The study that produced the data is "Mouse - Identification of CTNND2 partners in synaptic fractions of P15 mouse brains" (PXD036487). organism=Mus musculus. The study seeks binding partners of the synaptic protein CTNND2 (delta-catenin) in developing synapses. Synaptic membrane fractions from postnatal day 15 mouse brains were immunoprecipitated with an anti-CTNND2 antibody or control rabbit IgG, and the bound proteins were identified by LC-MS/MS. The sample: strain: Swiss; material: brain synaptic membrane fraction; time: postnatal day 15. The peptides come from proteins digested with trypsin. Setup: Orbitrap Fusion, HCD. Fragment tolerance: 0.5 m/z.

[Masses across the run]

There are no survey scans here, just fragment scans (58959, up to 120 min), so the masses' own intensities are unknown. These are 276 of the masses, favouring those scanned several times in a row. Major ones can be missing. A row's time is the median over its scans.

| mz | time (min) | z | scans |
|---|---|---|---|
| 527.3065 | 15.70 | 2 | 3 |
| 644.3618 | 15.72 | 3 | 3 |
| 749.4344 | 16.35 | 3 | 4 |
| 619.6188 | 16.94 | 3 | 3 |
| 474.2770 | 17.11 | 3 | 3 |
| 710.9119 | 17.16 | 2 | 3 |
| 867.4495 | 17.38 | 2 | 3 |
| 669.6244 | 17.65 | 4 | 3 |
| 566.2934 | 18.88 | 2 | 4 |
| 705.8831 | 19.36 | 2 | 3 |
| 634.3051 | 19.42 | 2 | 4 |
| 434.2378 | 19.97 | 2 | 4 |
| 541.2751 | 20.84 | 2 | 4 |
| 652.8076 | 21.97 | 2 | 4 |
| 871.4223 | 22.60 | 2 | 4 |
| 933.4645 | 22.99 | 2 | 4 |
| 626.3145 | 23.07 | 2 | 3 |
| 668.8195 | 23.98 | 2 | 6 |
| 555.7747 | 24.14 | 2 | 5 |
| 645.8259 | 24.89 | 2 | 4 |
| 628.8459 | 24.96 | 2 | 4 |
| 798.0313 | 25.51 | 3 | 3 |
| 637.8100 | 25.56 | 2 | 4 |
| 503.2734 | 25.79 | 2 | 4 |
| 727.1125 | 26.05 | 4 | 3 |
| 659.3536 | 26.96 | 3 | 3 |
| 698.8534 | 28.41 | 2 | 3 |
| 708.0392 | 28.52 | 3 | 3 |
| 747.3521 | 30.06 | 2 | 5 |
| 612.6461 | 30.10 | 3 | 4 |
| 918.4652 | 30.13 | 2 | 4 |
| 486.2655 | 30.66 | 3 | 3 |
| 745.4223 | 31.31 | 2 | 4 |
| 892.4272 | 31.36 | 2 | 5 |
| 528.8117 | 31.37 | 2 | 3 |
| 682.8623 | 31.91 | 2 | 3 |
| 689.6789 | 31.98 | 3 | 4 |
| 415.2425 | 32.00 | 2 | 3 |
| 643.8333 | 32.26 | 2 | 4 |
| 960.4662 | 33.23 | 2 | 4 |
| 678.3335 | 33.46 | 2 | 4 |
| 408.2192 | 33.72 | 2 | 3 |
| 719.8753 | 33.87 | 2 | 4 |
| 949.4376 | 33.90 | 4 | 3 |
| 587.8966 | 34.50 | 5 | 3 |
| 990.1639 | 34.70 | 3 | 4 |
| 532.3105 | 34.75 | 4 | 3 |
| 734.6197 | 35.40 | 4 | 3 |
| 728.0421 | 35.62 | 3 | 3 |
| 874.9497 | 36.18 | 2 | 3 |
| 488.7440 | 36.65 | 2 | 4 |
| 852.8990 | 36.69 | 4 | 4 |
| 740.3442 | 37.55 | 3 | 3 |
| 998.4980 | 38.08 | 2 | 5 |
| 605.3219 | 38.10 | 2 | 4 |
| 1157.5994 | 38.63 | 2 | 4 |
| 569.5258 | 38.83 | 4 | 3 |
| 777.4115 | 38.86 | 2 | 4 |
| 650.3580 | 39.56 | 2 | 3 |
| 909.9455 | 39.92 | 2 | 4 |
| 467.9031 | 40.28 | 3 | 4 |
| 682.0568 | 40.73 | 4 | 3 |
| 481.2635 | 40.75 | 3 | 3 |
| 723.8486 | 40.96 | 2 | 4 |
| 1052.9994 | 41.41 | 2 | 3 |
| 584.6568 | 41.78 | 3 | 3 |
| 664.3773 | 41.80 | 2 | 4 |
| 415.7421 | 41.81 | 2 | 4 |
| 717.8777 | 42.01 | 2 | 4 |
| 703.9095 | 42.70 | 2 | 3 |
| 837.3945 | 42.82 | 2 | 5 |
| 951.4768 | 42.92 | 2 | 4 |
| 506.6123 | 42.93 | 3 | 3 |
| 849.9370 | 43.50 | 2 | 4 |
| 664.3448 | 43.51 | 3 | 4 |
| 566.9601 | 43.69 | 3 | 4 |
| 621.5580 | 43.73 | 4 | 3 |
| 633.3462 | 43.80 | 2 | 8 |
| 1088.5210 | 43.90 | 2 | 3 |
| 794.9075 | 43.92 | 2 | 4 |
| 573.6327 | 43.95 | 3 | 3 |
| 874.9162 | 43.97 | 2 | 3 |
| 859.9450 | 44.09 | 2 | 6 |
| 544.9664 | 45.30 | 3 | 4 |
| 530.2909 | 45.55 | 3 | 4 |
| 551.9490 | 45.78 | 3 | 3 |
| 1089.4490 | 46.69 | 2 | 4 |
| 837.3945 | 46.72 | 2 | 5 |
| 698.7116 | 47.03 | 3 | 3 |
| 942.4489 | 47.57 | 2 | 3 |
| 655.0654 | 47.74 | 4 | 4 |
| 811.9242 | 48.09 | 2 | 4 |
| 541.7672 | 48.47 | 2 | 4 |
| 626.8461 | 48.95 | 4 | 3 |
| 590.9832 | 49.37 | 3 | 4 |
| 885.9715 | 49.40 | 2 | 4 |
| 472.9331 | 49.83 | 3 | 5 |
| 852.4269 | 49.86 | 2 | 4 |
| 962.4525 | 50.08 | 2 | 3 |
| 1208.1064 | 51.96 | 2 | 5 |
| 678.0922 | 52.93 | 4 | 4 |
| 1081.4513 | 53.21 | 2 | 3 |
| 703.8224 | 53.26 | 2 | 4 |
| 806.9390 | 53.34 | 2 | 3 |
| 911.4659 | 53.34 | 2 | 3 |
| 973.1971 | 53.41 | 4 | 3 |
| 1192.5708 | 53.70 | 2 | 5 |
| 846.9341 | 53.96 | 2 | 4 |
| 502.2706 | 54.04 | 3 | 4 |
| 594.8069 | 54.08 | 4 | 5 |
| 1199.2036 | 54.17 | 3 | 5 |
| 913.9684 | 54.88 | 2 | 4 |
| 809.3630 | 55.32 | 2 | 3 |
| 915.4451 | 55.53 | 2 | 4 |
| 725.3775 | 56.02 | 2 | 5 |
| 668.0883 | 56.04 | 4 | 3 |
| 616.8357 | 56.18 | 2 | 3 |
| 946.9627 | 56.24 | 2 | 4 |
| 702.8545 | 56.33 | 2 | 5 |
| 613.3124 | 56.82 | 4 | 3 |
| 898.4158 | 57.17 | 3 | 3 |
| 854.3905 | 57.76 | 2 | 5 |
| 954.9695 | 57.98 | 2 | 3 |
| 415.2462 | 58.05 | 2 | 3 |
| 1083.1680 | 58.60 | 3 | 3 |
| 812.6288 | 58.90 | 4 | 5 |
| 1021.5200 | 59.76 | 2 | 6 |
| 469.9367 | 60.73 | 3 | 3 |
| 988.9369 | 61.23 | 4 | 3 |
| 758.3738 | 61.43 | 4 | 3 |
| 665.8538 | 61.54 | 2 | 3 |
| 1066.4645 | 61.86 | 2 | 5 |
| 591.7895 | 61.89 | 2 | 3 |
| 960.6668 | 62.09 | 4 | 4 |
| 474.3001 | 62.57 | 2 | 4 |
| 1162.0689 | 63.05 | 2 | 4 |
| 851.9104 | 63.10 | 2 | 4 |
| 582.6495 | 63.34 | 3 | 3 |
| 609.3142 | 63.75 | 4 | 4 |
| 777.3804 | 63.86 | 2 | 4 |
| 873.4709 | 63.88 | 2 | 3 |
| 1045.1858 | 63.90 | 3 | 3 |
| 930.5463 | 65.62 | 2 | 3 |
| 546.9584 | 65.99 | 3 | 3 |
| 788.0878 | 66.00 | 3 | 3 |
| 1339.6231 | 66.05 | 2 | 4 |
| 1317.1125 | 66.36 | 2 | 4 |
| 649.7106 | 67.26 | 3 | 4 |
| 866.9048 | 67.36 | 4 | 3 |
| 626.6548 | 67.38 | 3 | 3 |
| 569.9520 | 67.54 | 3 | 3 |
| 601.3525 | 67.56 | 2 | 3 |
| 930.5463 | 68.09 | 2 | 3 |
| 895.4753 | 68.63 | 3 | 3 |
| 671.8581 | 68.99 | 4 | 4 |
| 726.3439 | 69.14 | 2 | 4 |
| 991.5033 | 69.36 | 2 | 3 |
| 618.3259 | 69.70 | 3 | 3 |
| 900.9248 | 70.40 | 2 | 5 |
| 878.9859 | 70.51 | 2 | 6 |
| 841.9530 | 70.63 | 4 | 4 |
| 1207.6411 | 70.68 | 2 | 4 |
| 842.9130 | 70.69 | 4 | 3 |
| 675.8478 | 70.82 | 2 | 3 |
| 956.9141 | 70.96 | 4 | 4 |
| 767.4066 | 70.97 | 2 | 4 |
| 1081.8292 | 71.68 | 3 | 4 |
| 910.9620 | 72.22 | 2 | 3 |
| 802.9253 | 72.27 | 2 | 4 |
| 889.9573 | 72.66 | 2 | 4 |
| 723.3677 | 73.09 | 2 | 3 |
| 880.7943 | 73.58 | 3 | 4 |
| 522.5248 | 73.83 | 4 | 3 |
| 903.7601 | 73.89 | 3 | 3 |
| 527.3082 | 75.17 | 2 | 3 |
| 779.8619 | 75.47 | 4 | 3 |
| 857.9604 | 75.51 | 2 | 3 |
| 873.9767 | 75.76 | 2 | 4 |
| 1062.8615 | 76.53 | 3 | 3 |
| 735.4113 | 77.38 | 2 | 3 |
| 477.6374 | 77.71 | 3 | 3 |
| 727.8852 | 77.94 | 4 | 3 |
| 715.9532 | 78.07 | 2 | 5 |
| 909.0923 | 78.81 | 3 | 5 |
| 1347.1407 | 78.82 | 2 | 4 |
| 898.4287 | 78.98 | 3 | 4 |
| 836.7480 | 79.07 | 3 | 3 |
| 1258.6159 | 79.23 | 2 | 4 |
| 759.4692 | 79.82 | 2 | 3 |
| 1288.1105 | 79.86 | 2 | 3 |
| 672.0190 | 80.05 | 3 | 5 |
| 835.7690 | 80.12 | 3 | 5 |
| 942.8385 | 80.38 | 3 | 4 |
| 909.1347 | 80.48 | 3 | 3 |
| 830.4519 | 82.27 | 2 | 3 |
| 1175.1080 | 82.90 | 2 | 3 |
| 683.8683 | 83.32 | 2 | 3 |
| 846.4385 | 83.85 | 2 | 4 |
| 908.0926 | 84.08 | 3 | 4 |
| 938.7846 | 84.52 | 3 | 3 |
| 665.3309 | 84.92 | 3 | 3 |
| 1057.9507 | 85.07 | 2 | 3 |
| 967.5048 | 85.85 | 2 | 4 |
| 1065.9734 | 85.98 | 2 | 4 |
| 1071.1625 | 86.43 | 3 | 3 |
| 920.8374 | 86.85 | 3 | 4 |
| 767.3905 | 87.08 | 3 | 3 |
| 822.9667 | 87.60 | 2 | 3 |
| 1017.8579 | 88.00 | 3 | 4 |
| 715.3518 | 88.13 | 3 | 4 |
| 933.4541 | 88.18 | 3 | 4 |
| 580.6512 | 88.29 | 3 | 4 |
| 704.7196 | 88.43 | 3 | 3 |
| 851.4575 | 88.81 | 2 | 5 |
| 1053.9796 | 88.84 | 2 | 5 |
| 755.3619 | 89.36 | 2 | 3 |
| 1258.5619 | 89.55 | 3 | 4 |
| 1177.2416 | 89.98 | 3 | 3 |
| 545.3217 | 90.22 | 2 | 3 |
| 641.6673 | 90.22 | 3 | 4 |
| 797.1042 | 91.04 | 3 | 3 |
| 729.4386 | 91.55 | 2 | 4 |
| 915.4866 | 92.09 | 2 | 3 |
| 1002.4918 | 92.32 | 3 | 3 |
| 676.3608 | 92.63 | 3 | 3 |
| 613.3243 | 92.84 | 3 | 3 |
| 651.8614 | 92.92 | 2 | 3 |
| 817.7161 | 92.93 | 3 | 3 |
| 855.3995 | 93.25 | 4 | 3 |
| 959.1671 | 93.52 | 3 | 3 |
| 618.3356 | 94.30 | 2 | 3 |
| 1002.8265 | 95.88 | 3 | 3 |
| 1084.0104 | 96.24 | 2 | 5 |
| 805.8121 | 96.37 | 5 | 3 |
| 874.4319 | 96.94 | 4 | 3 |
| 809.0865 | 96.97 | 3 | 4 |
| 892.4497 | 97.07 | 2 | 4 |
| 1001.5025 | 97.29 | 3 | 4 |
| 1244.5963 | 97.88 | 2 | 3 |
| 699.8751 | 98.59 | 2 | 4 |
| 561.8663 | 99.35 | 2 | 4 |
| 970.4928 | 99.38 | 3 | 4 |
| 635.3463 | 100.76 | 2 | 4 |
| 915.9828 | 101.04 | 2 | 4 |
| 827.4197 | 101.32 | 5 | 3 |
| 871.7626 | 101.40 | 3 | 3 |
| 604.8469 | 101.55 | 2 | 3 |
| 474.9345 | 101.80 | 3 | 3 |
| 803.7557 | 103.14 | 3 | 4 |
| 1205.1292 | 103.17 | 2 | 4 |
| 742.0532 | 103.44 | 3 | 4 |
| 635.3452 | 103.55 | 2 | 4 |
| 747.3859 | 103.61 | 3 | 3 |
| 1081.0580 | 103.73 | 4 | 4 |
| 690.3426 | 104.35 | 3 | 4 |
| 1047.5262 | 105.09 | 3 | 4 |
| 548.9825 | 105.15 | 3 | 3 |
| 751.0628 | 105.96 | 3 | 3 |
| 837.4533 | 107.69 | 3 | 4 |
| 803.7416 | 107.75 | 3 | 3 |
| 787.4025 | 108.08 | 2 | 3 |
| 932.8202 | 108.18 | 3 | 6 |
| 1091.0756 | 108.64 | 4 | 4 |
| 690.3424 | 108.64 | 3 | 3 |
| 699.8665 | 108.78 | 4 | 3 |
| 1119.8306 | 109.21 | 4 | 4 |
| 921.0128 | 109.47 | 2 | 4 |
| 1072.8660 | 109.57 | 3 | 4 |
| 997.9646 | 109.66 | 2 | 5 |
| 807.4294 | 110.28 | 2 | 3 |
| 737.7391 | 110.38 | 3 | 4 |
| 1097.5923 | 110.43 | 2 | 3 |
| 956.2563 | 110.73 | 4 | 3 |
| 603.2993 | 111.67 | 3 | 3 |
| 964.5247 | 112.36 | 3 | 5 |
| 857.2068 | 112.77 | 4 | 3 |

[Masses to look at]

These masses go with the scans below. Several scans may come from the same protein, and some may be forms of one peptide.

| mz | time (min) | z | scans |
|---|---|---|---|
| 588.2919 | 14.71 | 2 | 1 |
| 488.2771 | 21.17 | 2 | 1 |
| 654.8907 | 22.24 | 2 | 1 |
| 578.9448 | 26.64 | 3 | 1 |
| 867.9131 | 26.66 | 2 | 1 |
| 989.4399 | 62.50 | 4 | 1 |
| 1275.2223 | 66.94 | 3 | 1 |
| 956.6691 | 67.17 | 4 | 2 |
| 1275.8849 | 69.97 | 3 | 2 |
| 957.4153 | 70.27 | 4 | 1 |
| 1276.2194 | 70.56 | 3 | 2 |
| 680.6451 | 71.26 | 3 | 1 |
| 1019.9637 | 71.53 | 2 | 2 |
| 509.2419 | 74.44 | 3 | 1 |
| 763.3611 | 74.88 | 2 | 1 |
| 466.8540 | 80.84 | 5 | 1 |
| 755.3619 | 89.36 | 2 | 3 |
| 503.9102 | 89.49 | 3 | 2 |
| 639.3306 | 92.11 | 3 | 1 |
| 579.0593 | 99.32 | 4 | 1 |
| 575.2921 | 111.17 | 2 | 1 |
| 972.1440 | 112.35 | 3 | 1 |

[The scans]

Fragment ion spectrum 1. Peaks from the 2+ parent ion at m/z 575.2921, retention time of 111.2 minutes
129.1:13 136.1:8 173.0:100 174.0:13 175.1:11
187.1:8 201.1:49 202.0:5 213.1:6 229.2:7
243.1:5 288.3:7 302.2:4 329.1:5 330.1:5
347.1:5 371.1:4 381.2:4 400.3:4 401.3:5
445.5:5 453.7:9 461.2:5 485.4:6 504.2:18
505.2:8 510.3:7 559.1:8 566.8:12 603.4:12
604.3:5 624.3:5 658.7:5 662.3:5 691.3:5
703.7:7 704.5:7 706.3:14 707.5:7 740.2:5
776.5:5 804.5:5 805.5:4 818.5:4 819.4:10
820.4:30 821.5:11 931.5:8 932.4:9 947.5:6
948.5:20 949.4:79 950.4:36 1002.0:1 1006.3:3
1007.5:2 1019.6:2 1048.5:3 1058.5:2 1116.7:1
Ions assigned: 173.0 a2, 175.1 y1, 201.1 b2, 288.3 y2, 330.1 b3, 401.3 y3, 504.2 y4, 505.2 y4 M+1, 603.4 y5, 604.3 y5 M+1, 706.3 y6, 707.5 y6 M+1, 820.4 y7, 821.5 y7 M+1, 931.5 y8-H2O, 932.4 y8-NH3, 947.5 a9, 949.4 y8, 950.4 y8 M+1, 1048.5 y9
What it could be: {"TVENCVCILR": 0.99}

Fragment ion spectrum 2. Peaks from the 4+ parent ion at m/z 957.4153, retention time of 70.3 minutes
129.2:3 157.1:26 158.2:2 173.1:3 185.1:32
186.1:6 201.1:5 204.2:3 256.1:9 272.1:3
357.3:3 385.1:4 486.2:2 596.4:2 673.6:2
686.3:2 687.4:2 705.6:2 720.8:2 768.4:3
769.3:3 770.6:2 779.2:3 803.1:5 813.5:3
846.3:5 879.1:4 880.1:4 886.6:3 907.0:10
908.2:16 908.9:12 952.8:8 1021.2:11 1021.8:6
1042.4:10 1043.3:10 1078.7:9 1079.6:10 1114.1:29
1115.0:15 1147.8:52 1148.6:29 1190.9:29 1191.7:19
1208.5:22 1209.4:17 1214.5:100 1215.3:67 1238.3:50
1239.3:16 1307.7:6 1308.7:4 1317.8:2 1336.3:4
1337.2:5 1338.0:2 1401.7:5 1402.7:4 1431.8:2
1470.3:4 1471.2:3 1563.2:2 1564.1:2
Ions assigned: 129.2 y1-H2O, 157.1 a2, 185.1 b2, 204.2 y2, 256.1 b3, 357.3 a4, 385.1 b4, 486.2 b5, 886.6 b9, 1021.8 y20²⁺, 1079.6 y21²⁺, 1208.5 b35³⁺, 1337.2 y26²⁺
What it could be: {"LAAETSQGQHMGTDELDGLLCGETN[Deamidated]GKDTESSGCWGK": 0.60}

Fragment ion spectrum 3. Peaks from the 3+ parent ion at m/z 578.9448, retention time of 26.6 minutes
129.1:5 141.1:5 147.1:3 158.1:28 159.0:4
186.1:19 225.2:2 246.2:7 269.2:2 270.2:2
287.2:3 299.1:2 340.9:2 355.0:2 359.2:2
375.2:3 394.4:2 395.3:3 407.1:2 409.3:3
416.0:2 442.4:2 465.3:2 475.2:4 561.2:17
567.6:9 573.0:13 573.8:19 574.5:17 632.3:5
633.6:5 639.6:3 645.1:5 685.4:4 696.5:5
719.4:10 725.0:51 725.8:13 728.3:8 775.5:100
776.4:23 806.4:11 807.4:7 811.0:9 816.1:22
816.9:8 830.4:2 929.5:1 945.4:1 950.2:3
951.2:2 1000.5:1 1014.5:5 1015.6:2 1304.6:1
Ions assigned: 158.1 a2 or y1-NH3, 186.1 b2, 246.2 y2, 270.2 b3-NH3, 287.2 b3, 375.2 y3, 416.0 b8²⁺, 465.3 b9²⁺, 561.2 y5, 573.0 parent-H2O³⁺, 632.3 y6, 645.1 y12²⁺, 696.5 y13²⁺, 719.4 y7, 725.0 y14²⁺, 775.5 y15²⁺, 806.4 y8, 811.0 y16²⁺, 830.4 b8, 929.5 b9
What it could be: {"NATGCLRNVSSAGEEAR": 0.99}

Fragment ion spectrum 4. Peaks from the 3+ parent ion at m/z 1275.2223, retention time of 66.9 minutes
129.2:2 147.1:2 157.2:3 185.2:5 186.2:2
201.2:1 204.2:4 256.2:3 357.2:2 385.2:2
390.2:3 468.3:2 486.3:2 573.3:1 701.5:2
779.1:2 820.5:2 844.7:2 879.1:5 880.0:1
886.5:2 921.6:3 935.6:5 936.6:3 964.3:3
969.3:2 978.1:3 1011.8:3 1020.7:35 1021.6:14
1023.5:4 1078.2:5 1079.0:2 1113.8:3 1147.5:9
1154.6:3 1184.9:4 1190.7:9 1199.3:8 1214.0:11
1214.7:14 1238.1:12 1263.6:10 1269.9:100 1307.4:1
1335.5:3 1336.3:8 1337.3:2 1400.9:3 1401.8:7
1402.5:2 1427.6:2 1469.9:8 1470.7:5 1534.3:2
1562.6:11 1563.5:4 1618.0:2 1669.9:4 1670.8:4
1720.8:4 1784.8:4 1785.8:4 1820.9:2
Ions assigned: 129.2 y1-H2O, 157.2 a2, 185.2 b2, 204.2 y2, 256.2 b3, 385.2 b4, 390.2 y3, 486.3 b5, 573.3 b6, 701.5 b7, 886.5 b9, 1023.5 b10, 1147.5 y33³⁺, 1214.0 y35³⁺, 1562.6 y30²⁺, 1669.9 y32²⁺, 1784.8 y34²⁺
What it could be: {"LAAETSQGQHM[Oxidation]GTD[Dehydrated]ELDGLLCGETNGKDTESSGCWGK": 0.35, "LAAETSQGQHM[Oxidation]GTDE[Dehydrated]LDGLLCGETNGKDTESSGCWGK": 0.20, "LAAETSQGQHM[Oxidation]GTDELD[Dehydrated]GLLCGETNGKDTESSGCWGK": 0.15, "LAAETSQGQHM[Oxidation]GT[Dehydrated]DELDGLLCGETNGKDTESSGCWGK": 0.15}
Positional isomers that this scan does not fully resolve.

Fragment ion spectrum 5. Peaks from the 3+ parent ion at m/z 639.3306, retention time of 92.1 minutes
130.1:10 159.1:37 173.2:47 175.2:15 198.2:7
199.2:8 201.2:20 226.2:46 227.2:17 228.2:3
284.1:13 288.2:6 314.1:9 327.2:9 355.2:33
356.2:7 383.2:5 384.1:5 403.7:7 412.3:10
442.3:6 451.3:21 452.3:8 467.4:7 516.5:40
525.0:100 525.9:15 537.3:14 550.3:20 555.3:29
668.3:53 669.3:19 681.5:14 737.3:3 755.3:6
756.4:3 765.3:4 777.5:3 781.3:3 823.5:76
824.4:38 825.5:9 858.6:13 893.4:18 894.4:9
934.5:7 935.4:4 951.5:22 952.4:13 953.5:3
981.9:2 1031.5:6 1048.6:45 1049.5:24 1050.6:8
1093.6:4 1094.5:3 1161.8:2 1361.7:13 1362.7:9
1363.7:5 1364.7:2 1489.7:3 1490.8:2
Ions assigned: 159.1 imm(W), 173.2 a2, 175.2 y1, 201.2 b2, 226.2 y3²⁺, 288.2 y2, 412.3 y6²⁺, 451.3 y3, 452.3 y3 M+1, 525.0 y8²⁺, 537.3 b6-H2O, 550.3 y4, 555.3 b6, 681.5 y11²⁺, 737.3 b8-H2O, 755.3 b8, 756.4 b8 M+1, 823.5 y6, 824.4 y6 M+1, 858.6 y15²⁺, 934.5 y7-NH3, 935.4 y7-NH3 M+1, 951.5 y7, 952.4 y7 M+1, 1031.5 y8-NH3, 1048.6 y8, 1049.5 y8 M+1, 1093.6 b11, 1094.5 b11 M+1, 1161.8 y9, 1361.7 y11, 1362.7 y11 M+1, 1489.7 y13, 1490.8 y13 M+1
What it could be: {"SLPEGAPCLPQWSVYIR": 0.99}

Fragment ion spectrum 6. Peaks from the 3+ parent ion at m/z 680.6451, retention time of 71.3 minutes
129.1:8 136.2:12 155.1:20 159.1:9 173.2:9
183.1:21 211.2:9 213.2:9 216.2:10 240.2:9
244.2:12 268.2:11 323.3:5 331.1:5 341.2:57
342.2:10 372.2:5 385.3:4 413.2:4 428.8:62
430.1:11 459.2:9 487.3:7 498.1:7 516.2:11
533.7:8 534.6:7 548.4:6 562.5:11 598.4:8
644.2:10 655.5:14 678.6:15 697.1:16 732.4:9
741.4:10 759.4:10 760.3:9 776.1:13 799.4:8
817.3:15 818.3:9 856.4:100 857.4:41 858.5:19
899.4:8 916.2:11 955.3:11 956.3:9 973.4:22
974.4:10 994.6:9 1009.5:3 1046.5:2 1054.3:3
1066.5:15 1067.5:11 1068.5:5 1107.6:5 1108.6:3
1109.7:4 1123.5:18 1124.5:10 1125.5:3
Ions assigned: 129.1 y1-H2O, 159.1 imm(W), 216.2 b2, 244.2 y2, 331.1 b3, 341.2 y3, 428.8 y8²⁺, 459.2 b4, 487.3 b9²⁺, 533.7 y10²⁺, 562.5 y11²⁺, 644.2 y6, 759.4 y7, 799.4 b7-H2O, 817.3 b7, 818.3 b7 M+1, 856.4 y8, 857.4 y8 M+1, 899.4 b8-NH3, 916.2 b8, 955.3 b9-H2O, 973.4 b9, 974.4 b9 M+1, 1066.5 y10, 1067.5 y10 M+1, 1123.5 y11, 1124.5 y11 M+1
What it could be: {"SQDQWDGVGPLPDCAEPPK selected as M+1": 0.99}

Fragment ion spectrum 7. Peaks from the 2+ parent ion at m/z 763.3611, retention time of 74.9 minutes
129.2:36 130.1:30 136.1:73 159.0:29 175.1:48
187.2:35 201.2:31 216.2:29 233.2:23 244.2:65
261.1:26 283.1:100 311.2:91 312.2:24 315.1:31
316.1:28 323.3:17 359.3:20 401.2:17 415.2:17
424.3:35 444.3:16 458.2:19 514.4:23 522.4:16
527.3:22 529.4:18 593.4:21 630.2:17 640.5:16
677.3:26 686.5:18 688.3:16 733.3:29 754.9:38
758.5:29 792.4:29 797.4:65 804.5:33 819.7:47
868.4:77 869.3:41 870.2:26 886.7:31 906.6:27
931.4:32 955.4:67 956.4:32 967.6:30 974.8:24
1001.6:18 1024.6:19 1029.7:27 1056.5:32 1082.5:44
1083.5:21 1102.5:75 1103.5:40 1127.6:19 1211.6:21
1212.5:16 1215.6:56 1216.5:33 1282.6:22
Ions assigned: 136.1 imm(Y), 159.0 imm(W), 175.1 y1, 216.2 a2, 244.2 b2, 315.1 b3, 359.3 y3, 444.3 b4, 522.4 y4, 593.4 y5, 630.2 a6, 797.4 y7, 868.4 y8, 869.3 y8 M+1, 967.6 y9, 1082.5 y10, 1083.5 y10 M+1, 1211.6 y11, 1212.5 y11 M+1, 1282.6 y12
What it could be: {"GWAEDVAGM[Oxidation]AYALR": 0.99}

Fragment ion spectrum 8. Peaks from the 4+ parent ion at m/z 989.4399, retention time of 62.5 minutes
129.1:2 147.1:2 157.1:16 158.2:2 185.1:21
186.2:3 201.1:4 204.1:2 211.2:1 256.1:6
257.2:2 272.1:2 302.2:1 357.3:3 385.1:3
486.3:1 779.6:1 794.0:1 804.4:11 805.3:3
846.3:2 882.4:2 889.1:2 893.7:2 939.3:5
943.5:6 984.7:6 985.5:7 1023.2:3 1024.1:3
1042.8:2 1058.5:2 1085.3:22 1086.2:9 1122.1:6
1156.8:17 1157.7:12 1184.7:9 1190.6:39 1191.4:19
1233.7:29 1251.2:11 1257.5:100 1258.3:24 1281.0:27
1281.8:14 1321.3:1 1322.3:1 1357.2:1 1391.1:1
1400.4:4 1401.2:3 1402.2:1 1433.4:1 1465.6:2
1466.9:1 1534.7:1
Ions assigned: 147.1 y1, 157.1 a2, 185.1 b2, 256.1 b3, 357.3 a4, 385.1 b4, 1190.6 y34³⁺ or y23-H2O²⁺, 1257.5 y36³⁺
What it could be: {"LAAETSQGQHMGTDELDGLLCGETN[Deamidated]GKDTESSGCWGKK": 0.45, "LAAETSQ[Deamidated]GQHMGTDELDGLLCGETNGKDTESSGCWGKK": 0.20, "LAAETSQGQ[Deamidated]HMGTDELDGLLCGETNGKDTESSGCWGKK": 0.20}
Positional isomers that this scan does not fully resolve.

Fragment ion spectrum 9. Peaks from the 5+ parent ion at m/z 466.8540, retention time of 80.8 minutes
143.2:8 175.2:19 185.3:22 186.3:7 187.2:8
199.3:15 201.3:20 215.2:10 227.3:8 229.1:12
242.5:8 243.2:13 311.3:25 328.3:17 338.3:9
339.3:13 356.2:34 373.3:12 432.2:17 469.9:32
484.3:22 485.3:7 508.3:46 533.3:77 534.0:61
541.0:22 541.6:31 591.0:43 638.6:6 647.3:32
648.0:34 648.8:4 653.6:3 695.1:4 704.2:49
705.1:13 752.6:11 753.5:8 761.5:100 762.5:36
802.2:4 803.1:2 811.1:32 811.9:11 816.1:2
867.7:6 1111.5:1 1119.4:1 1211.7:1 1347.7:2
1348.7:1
Ions assigned: 175.2 y1, 215.2 a3, 243.2 b3, 328.3 a4, 338.3 b4-H2O, 339.3 b4-NH3, 356.2 b4, 432.2 y10³⁺, 469.9 y11³⁺, 484.3 b5, 485.3 b5 M+1, 508.3 y12³⁺, 533.3 y8²⁺, 591.0 y9²⁺, 638.6 y10-H2O²⁺, 647.3 y10²⁺, 695.1 y11-H2O²⁺, 704.2 y11²⁺, 752.6 y12-H2O²⁺, 761.5 y12²⁺, 802.2 y13-H2O²⁺, 811.1 y13²⁺, 867.7 y14²⁺
What it could be: {"QGGIQLLVDLLDHRMTEVHR": 0.99}

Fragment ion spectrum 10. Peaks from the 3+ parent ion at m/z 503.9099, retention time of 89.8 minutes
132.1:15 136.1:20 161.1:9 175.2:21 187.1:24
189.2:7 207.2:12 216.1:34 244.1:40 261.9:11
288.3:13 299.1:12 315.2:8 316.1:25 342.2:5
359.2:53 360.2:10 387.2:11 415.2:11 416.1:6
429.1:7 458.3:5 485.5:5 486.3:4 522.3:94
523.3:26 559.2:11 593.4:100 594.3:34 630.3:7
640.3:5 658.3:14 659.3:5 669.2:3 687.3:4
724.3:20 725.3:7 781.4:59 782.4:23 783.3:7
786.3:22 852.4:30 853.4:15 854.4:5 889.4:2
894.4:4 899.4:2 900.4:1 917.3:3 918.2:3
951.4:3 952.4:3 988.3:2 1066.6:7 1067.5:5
Against scan 7, this peptide measures about 16.00 Da lighter. Recurring here: scan 7's b2, b3, y1, y3, y4 and y5. Moved by the same mass: scan 7's y7 to 781.4, y8 to 852.4, y9 to 951.4, y10 to 1066.6.
Ions assigned: 136.1 imm(Y), 175.2 y1, 216.1 a2, 244.1 b2, 261.9 y4²⁺, 288.3 y2, 315.2 b3, 342.2 y3-NH3, 359.2 y3, 360.2 y3 M+1, 522.3 y4, 523.3 y4 M+1, 559.2 b5, 593.4 y5, 594.3 y5 M+1, 630.3 a6, 640.3 b6-H2O, 658.3 b6, 724.3 y6, 725.3 y6 M+1, 781.4 y7, 782.4 y7 M+1, 786.3 b8, 852.4 y8, 853.4 y8 M+1, 899.4 b9-H2O, 900.4 b9-H2O M+1, 917.3 b9, 951.4 y9, 988.3 b10, 1066.6 y10, 1067.5 y10 M+1
What it could be: {"GWAEDVAGMAYALR": 0.99}

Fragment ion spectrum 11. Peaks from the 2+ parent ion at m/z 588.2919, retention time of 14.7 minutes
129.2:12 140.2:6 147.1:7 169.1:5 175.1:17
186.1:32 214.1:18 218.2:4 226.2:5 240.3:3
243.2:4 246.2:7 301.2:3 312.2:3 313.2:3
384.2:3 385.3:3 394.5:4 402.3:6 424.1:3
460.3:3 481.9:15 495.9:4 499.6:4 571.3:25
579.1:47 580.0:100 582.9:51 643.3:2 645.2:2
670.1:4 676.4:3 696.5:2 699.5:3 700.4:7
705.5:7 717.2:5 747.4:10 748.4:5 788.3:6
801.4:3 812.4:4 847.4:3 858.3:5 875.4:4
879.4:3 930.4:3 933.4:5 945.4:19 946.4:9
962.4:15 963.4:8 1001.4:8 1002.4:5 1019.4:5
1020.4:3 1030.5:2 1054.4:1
Ions assigned: 175.1 y1, 186.1 a2, 214.1 b2, 301.2 b3, 313.2 y2-H2O, 384.2 y3-H2O, 402.3 y3, 481.9 y9²⁺, 579.1 parent-H2O²⁺, 643.3 y5-NH3, 645.2 b7, 700.4 y6-NH3, 788.3 y7, 858.3 y8-NH3, 875.4 y8, 945.4 y9-NH3, 946.4 y9-NH3 M+1, 962.4 y9, 963.4 y9 M+1, 1001.4 b10, 1002.4 b10 M+1
What it could be: {"NVSSAGEEARR": 0.99}

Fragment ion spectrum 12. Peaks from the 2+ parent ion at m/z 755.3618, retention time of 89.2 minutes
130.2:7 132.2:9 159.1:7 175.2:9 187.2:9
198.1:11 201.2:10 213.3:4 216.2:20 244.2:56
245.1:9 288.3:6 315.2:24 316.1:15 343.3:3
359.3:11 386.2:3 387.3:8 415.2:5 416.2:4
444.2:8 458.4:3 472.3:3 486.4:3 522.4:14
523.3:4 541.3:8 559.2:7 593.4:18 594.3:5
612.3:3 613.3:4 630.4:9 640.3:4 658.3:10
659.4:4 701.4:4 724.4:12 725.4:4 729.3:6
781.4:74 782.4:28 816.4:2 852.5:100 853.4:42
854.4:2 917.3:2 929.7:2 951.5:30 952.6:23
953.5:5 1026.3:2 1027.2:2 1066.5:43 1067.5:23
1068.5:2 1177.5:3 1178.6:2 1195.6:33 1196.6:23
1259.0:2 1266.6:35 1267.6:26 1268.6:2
Same neutral mass as scan 10, in a different charge state. Recurring here: that scan's y3, y4, y5, y6, y7, y8, y9 and y10.
Ions assigned: 159.1 imm(W), 175.2 y1, 216.2 a2, 244.2 b2, 288.3 y2, 315.2 b3, 359.3 y3, 444.2 b4, 522.4 y4, 523.3 y4 M+1, 541.3 b5-H2O, 559.2 b5, 593.4 y5, 594.3 y5 M+1, 630.4 a6, 640.3 b6-H2O, 658.3 b6, 659.4 b6 M+1, 701.4 a7, 724.4 y6, 725.4 y6 M+1, 729.3 b7, 781.4 y7, 782.4 y7 M+1, 852.5 y8, 853.4 y8 M+1, 917.3 b9, 951.5 y9, 952.6 y9 M+1, 1066.5 y10, 1067.5 y10 M+1, 1177.5 y11-H2O, 1195.6 y11, 1196.6 y11 M+1, 1266.6 y12, 1267.6 y12 M+1
What it could be: {"GWAEDVAGMAYALR": 0.99}

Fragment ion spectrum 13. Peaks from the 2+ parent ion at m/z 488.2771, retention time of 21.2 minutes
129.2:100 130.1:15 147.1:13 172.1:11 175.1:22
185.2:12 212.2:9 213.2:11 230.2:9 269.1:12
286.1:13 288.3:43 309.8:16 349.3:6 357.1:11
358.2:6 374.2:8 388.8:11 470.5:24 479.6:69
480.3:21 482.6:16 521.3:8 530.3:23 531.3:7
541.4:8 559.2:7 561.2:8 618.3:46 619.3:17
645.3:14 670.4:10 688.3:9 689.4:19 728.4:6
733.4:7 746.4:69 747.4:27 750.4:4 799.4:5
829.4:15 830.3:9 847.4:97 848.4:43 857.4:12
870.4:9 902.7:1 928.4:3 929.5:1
Ions assigned: 175.1 y1, 212.2 b2-H2O, 213.2 b2-NH3, 230.2 b2, 288.3 y2, 479.6 parent-H2O²⁺, 530.3 y4, 541.4 b5-H2O, 559.2 b5, 645.3 y5, 688.3 b6, 728.4 y6-H2O, 746.4 y6, 747.4 y6 M+1, 829.4 y7-H2O, 830.3 y7-H2O M+1, 847.4 y7, 848.4 y7 M+1
What it could be: {"KTTDLEIR": 0.99}

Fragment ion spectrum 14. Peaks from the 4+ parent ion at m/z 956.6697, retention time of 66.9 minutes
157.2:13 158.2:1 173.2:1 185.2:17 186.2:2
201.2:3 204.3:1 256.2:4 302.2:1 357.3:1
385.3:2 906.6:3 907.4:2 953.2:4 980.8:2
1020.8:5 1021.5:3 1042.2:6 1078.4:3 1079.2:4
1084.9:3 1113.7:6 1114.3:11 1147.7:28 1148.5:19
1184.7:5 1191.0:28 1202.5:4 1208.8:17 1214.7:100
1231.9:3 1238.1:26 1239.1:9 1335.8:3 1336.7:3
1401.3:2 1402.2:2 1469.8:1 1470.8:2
Ions assigned: 157.2 a2, 185.2 b2, 256.2 b3, 385.3 b4, 1084.9 b21²⁺, 1191.0 y23²⁺
What it could be: {"LAAETSQGQHM[Oxidation]GTDELD[Dehydrated]GLLCGETNGKDTESSGCWGK": 0.05, "LAAETSQGQHM[Oxidation]GTD[Dehydrated]ELDGLLCGETNGKDTESSGCWGK": 0.05, "LAAETSQGQHM[Oxidation]GTDE[Dehydrated]LDGLLCGETNGKDTESSGCWGK": 0.05, "LAAETS[Dehydrated]QGQHM[Oxidation]GTDELDGLLCGETNGKDTESSGCWGK": 0.05}
Positional isomers that this scan does not fully resolve.

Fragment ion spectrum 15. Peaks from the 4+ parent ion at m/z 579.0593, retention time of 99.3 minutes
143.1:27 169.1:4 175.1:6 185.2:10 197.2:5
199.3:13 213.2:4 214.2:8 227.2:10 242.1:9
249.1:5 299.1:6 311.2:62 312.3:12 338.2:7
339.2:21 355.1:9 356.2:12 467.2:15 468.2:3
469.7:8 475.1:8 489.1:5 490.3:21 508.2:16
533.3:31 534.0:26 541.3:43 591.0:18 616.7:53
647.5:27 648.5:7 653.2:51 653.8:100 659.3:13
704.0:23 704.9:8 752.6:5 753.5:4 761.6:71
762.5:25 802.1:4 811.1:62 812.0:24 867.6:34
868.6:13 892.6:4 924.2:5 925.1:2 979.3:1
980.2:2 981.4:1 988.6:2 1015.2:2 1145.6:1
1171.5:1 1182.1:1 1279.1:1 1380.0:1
Relative to scan 9, the neutral mass is about 17.03 Da lighter. The peaks in common include that scan's y9²⁺, y10²⁺, y11²⁺, y11³⁺, y12²⁺, y12³⁺, y13²⁺ and y14²⁺. Shifted by that mass: scan 9's b4 to 339.2, b5 to 467.2.
Ions assigned: 169.1 b2, 175.1 y1, 311.2 a4, 339.2 b4, 467.2 b5, 468.2 b5 M+1, 469.7 y11³⁺, 508.2 y12³⁺, 533.3 y8²⁺, 541.3 y13³⁺, 591.0 y9²⁺, 616.7 y15³⁺, 647.5 y10²⁺, 653.2 y16-H2O³⁺, 659.3 y16³⁺, 704.0 y11²⁺, 752.6 y12-H2O²⁺, 761.6 y12²⁺, 802.1 y13-H2O²⁺, 811.1 y13²⁺, 867.6 y14²⁺, 924.2 y15²⁺
What it could be: {"[Gln->pyro-Glu]-QGGIQLLVDLLDHRMTEVHR": 0.99}

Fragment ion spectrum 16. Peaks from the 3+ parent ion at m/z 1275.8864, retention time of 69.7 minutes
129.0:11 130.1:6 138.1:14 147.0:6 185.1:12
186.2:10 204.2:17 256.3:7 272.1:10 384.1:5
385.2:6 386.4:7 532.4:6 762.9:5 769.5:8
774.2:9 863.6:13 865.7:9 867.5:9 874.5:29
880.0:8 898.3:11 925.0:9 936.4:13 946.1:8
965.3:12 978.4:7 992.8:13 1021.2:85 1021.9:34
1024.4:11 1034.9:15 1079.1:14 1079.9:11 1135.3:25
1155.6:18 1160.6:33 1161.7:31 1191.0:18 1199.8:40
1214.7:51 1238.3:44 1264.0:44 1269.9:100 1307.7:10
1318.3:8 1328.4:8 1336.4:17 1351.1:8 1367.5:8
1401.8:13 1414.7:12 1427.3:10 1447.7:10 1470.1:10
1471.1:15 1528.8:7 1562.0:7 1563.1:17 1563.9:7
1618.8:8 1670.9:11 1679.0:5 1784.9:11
Ions assigned: 147.0 y1, 185.1 b2, 204.2 y2, 256.3 b3, 385.2 b4, 532.4 y5-H2O, 880.0 y17²⁺, 936.4 y18²⁺ or y9-H2O, 978.4 b19²⁺, 992.8 y19²⁺, 1021.2 y20²⁺, 1034.9 b20²⁺ or b30³⁺, 1079.1 y21²⁺, 1135.3 y22²⁺, 1191.0 y34³⁺ or y23-H2O²⁺, 1199.8 y23²⁺, 1214.7 y35³⁺, 1238.3 y36³⁺, 1269.9 parent-H2O³⁺, 1336.4 y26²⁺, 1471.1 y28²⁺, 1563.1 y30²⁺, 1670.9 y32²⁺, 1784.9 b17
What it could be: {"LAAETSQGQHMGTDELDGLLCGETNGKDTESSGCWGK": 0.90}

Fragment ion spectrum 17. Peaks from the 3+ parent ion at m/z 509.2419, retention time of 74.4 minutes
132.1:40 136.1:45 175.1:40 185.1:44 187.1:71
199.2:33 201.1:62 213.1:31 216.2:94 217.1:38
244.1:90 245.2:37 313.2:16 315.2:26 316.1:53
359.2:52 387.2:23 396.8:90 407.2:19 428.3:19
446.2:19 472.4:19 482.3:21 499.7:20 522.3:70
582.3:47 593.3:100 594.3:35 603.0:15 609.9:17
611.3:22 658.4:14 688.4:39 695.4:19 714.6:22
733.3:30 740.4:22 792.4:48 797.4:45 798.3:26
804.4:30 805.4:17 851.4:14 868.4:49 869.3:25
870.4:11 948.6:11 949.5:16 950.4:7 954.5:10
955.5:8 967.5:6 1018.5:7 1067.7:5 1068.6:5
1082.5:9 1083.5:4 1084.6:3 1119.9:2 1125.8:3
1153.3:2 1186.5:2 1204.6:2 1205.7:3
The same neutral mass as scan 7, in a different charge state and at about the same time. Shared peaks include scan 7's y1, y3, y4, y5, y7, y8, y9 and y10.
Ions assigned: 136.1 imm(Y), 175.1 y1, 216.2 a2, 244.1 b2, 315.2 b3, 359.2 y3, 522.3 y4, 593.3 y5, 594.3 y5 M+1, 658.4 b6, 740.4 y6, 797.4 y7, 798.3 y7 M+1, 851.4 y8-NH3, 868.4 y8, 869.3 y8 M+1, 967.5 y9, 1082.5 y10, 1083.5 y10 M+1
What it could be: {"GWAEDVAGM[Oxidation]AYALR": 0.99}

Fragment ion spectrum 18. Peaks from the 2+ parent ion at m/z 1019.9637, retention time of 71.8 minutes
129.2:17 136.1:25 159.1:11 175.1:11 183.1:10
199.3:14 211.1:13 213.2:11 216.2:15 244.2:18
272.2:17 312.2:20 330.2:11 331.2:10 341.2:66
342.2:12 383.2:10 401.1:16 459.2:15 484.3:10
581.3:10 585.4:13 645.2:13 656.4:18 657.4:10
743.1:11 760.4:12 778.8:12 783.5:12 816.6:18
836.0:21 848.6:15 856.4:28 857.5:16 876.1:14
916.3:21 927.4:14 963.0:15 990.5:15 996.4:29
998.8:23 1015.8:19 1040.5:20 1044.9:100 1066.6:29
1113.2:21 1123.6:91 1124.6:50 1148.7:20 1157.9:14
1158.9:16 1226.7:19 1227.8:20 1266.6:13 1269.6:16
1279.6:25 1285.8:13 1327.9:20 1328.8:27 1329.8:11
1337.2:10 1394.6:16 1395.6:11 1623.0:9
Ions assigned: 129.2 y1-H2O, 159.1 imm(W), 216.2 b2, 244.2 y2, 341.2 y3, 459.2 b4, 645.2 b5, 760.4 b6, 856.4 y8, 857.5 y8 M+1, 916.3 b8, 1066.6 y10, 1123.6 y11, 1124.6 y11 M+1, 1279.6 y13, 1394.6 y14
What it could be: {"SQDQWDGVGPLPDCAEPPK": 0.99}

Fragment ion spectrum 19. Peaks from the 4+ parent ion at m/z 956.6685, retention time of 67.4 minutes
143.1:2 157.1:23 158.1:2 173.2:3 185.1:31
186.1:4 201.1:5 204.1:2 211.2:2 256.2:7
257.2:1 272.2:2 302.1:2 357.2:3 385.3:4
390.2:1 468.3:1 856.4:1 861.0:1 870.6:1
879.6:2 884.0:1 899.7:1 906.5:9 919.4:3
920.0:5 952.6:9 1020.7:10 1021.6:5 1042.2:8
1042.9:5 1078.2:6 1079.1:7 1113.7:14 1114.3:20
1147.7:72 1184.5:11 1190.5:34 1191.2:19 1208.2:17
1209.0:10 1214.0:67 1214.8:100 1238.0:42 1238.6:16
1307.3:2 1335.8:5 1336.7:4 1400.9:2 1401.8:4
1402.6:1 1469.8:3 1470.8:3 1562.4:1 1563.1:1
Ions assigned: none
What it could be: none found

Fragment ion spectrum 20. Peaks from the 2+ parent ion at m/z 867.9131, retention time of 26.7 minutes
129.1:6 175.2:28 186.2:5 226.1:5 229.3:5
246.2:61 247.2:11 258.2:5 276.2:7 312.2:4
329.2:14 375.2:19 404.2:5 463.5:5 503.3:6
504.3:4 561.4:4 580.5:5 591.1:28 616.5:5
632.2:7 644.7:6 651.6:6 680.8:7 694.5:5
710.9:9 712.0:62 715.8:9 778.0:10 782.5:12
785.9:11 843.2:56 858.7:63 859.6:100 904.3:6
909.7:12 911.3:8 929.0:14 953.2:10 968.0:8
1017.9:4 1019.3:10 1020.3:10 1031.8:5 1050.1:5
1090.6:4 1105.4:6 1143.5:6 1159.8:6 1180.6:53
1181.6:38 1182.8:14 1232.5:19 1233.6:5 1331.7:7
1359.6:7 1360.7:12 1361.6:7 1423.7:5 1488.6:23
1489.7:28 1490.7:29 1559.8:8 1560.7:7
Same neutral mass as scan 3, at another charge and at about the same time. Recurring here: that scan's b2, y2, y3, y5 and y6.
Ions assigned: 175.2 y1, 186.2 b2, 229.3 y2-NH3, 246.2 y2, 375.2 y3, 561.4 y5, 616.5 b13²⁺, 632.2 y6, 715.8 y14-H2O²⁺, 858.7 parent-H2O²⁺, 911.3 b9-H2O, 1360.7 b14, 1361.6 b14 M+1, 1489.7 b15, 1490.7 b15 M+1, 1560.7 b16
What it could be: {"NATGCLRNVSSAGEEAR": 0.99}

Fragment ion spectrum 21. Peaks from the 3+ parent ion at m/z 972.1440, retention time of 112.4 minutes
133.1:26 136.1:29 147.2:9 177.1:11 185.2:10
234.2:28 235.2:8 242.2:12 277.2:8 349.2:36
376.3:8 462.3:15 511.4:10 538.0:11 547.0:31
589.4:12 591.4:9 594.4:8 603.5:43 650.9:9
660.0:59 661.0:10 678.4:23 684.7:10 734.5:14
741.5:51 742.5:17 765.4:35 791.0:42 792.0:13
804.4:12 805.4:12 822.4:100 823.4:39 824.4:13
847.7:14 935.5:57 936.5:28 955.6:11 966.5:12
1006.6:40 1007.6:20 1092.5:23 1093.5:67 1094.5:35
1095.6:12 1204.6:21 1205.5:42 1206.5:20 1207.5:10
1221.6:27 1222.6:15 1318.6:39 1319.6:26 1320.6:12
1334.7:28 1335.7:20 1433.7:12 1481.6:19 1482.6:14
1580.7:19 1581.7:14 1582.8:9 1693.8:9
Ions assigned: 136.1 imm(Y), 147.2 y1, 234.2 y2, 349.2 y3, 462.3 y4, 511.4 b9²⁺, 547.0 b10²⁺, 591.4 y5, 594.4 b11-H2O²⁺, 603.5 b11²⁺, 660.0 b12²⁺, 678.4 y6, 741.5 b13²⁺, 765.4 y7, 791.0 b14²⁺, 804.4 y8-H2O, 805.4 b7, 822.4 y8, 823.4 y8 M+1, 847.7 b15²⁺, 935.5 y9, 936.5 y9 M+1, 966.5 parent-H2O³⁺, 1006.6 y10, 1007.6 y10 M+1, 1092.5 b10, 1093.5 y11, 1094.5 y11 M+1, 1204.6 y12-NH3, 1205.5 b11, 1206.5 b11 M+1, 1221.6 y12, 1222.6 y12 M+1, 1318.6 b12, 1319.6 b12 M+1, 1334.7 y13, 1335.7 y13 M+1, 1433.7 y14, 1481.6 b13, 1482.6 b13 M+1, 1580.7 b14, 1581.7 b14 M+1, 1693.8 b15
What it could be: {"MRECDGLTDALLYVIQSALGSSEIDSK": 0.99}

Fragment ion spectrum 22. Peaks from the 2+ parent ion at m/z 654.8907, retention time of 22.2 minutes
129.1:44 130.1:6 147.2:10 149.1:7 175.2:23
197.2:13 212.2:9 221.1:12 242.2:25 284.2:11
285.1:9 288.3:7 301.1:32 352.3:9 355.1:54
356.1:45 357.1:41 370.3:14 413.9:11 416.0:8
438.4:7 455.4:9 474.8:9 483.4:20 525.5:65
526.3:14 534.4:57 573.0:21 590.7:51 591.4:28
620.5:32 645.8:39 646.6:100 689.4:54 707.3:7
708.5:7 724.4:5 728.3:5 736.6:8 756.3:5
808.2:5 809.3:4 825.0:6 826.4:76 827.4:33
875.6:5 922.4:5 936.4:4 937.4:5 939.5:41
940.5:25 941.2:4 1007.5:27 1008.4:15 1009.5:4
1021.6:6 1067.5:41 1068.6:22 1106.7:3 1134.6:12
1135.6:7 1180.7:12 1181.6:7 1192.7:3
Ions assigned: 175.2 y1, 242.2 b2, 288.3 y2, 352.3 b3-H2O, 370.3 b3, 413.9 y7²⁺, 455.4 a4, 483.4 b4, 534.4 y9²⁺, 590.7 y10²⁺, 620.5 b5, 645.8 parent-H2O²⁺, 689.4 y6, 707.3 b6, 826.4 y7, 827.4 y7 M+1, 939.5 y8, 940.5 y8 M+1, 1021.6 b9, 1067.5 y9, 1068.6 y9 M+1, 1106.7 a10, 1134.6 b10, 1135.6 b10 M+1, 1180.7 y10, 1181.6 y10 M+1
What it could be: {"KIQLHSSQVLR": 0.99}

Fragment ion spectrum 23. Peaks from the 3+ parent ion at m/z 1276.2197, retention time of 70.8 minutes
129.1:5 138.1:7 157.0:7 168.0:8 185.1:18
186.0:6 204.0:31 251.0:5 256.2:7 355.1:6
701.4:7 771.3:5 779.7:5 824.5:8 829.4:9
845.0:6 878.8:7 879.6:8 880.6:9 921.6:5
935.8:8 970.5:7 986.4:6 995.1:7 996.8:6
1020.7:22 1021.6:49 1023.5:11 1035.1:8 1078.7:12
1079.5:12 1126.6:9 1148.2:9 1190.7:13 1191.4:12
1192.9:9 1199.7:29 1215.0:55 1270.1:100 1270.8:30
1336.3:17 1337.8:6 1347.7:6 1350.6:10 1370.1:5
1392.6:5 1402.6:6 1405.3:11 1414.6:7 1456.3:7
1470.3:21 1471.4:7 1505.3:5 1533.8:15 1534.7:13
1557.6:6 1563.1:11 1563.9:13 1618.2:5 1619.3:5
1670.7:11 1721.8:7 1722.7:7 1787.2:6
Ions assigned: 129.1 y1-H2O, 157.0 a2, 185.1 b2, 204.0 y2, 256.2 b3, 701.4 b7, 880.6 y17²⁺, 921.6 b18²⁺, 1021.6 y20²⁺, 1023.5 b10, 1148.2 y33³⁺, 1191.4 y34³⁺ or y23-H2O²⁺, 1215.0 y35³⁺, 1270.1 parent-H2O³⁺, 1402.6 y27²⁺, 1470.3 y14, 1471.4 y14 M+1, 1563.9 y30²⁺, 1721.8 y33²⁺
What it could be: {"LAAETSQGQHMGTDELDGLLCGETN[Deamidated]GKDTESSGCWGK": 0.50, "LAAETSQGQ[Deamidated]HMGTDELDGLLCGETNGKDTESSGCWGK": 0.15, "LAAETSQ[Deamidated]GQHMGTDELDGLLCGETNGKDTESSGCWGK": 0.05}
Positional isomers that this scan does not fully resolve.

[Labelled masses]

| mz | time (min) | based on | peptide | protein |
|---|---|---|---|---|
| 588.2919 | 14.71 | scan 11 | NVSSAGEEARR | Ctnnd2 |
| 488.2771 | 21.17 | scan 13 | KTTDLEIR | Ctnnd2 |
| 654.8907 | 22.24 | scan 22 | KIQLHSSQVLR | Ctnnd2 |
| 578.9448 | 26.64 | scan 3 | NATGCLRNVSSAGEEAR | Ctnnd2 |
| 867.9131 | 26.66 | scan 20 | NATGCLRNVSSAGEEAR | Ctnnd2 |
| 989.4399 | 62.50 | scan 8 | LAAETSQGQHMGTDELDGLLCGETN[Deamidated]GKDTESSGCWGKK (only a guess) | Ctnnd2, if the peptide is right |
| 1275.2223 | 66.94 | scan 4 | LAAETSQGQHM[Oxidation]GTD[Dehydrated]ELDGLLCGETNGKDTESSGCWGK (site uncertain) | Ctnnd2 |
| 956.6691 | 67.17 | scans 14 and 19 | LAAETSQGQHM[Oxidation]GTDELD[Dehydrated]GLLCGETNGKDTESSGCWGK (only a guess) | Ctnnd2, if the peptide is right |
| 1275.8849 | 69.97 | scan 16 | LAAETSQGQHMGTDELDGLLCGETNGKDTESSGCWGK | Ctnnd2 |
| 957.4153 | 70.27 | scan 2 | LAAETSQGQHMGTDELDGLLCGETN[Deamidated]GKDTESSGCWGK (uncertain) | Ctnnd2, if the peptide is right |
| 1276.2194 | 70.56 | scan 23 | LAAETSQGQHMGTDELDGLLCGETN[Deamidated]GKDTESSGCWGK (only a guess) | Ctnnd2, if the peptide is right |
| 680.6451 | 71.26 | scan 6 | SQDQWDGVGPLPDCAEPPK selected as M+1 | Ctnnd2 |
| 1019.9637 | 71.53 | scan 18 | SQDQWDGVGPLPDCAEPPK | Ctnnd2 |
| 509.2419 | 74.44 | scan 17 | GWAEDVAGM[Oxidation]AYALR | Ctnnd2 |
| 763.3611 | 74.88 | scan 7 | GWAEDVAGM[Oxidation]AYALR | Ctnnd2 |
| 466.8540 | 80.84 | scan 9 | QGGIQLLVDLLDHRMTEVHR | Ctnnd2 |
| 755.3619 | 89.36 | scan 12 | GWAEDVAGMAYALR | Ctnnd2 |
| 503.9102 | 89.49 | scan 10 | GWAEDVAGMAYALR | Ctnnd2 |
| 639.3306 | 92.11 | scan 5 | SLPEGAPCLPQWSVYIR | Ctnnd2 |
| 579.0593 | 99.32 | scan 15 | [Gln->pyro-Glu]-QGGIQLLVDLLDHRMTEVHR | Ctnnd2 |
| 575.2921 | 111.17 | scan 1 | TVENCVCILR | Ctnnd2 |
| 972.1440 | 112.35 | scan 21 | MRECDGLTDALLYVIQSALGSSEIDSK | Ctnnd2 |

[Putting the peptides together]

- Scans 1, 3, 4, 5, 6, 7, 9, 10, 11, 12, 13, 15, 16, 17, 18, 20, 21 and 22: 11 peptides of Catenin delta-2 (Ctnnd2, O35927). These scans cover residues 588-607, 644-651, 700-728, 730-766, 772-808, 815-833 and 877-907 of its 1247 residues. Scans 2, 8, 14 and 23 may belong here too.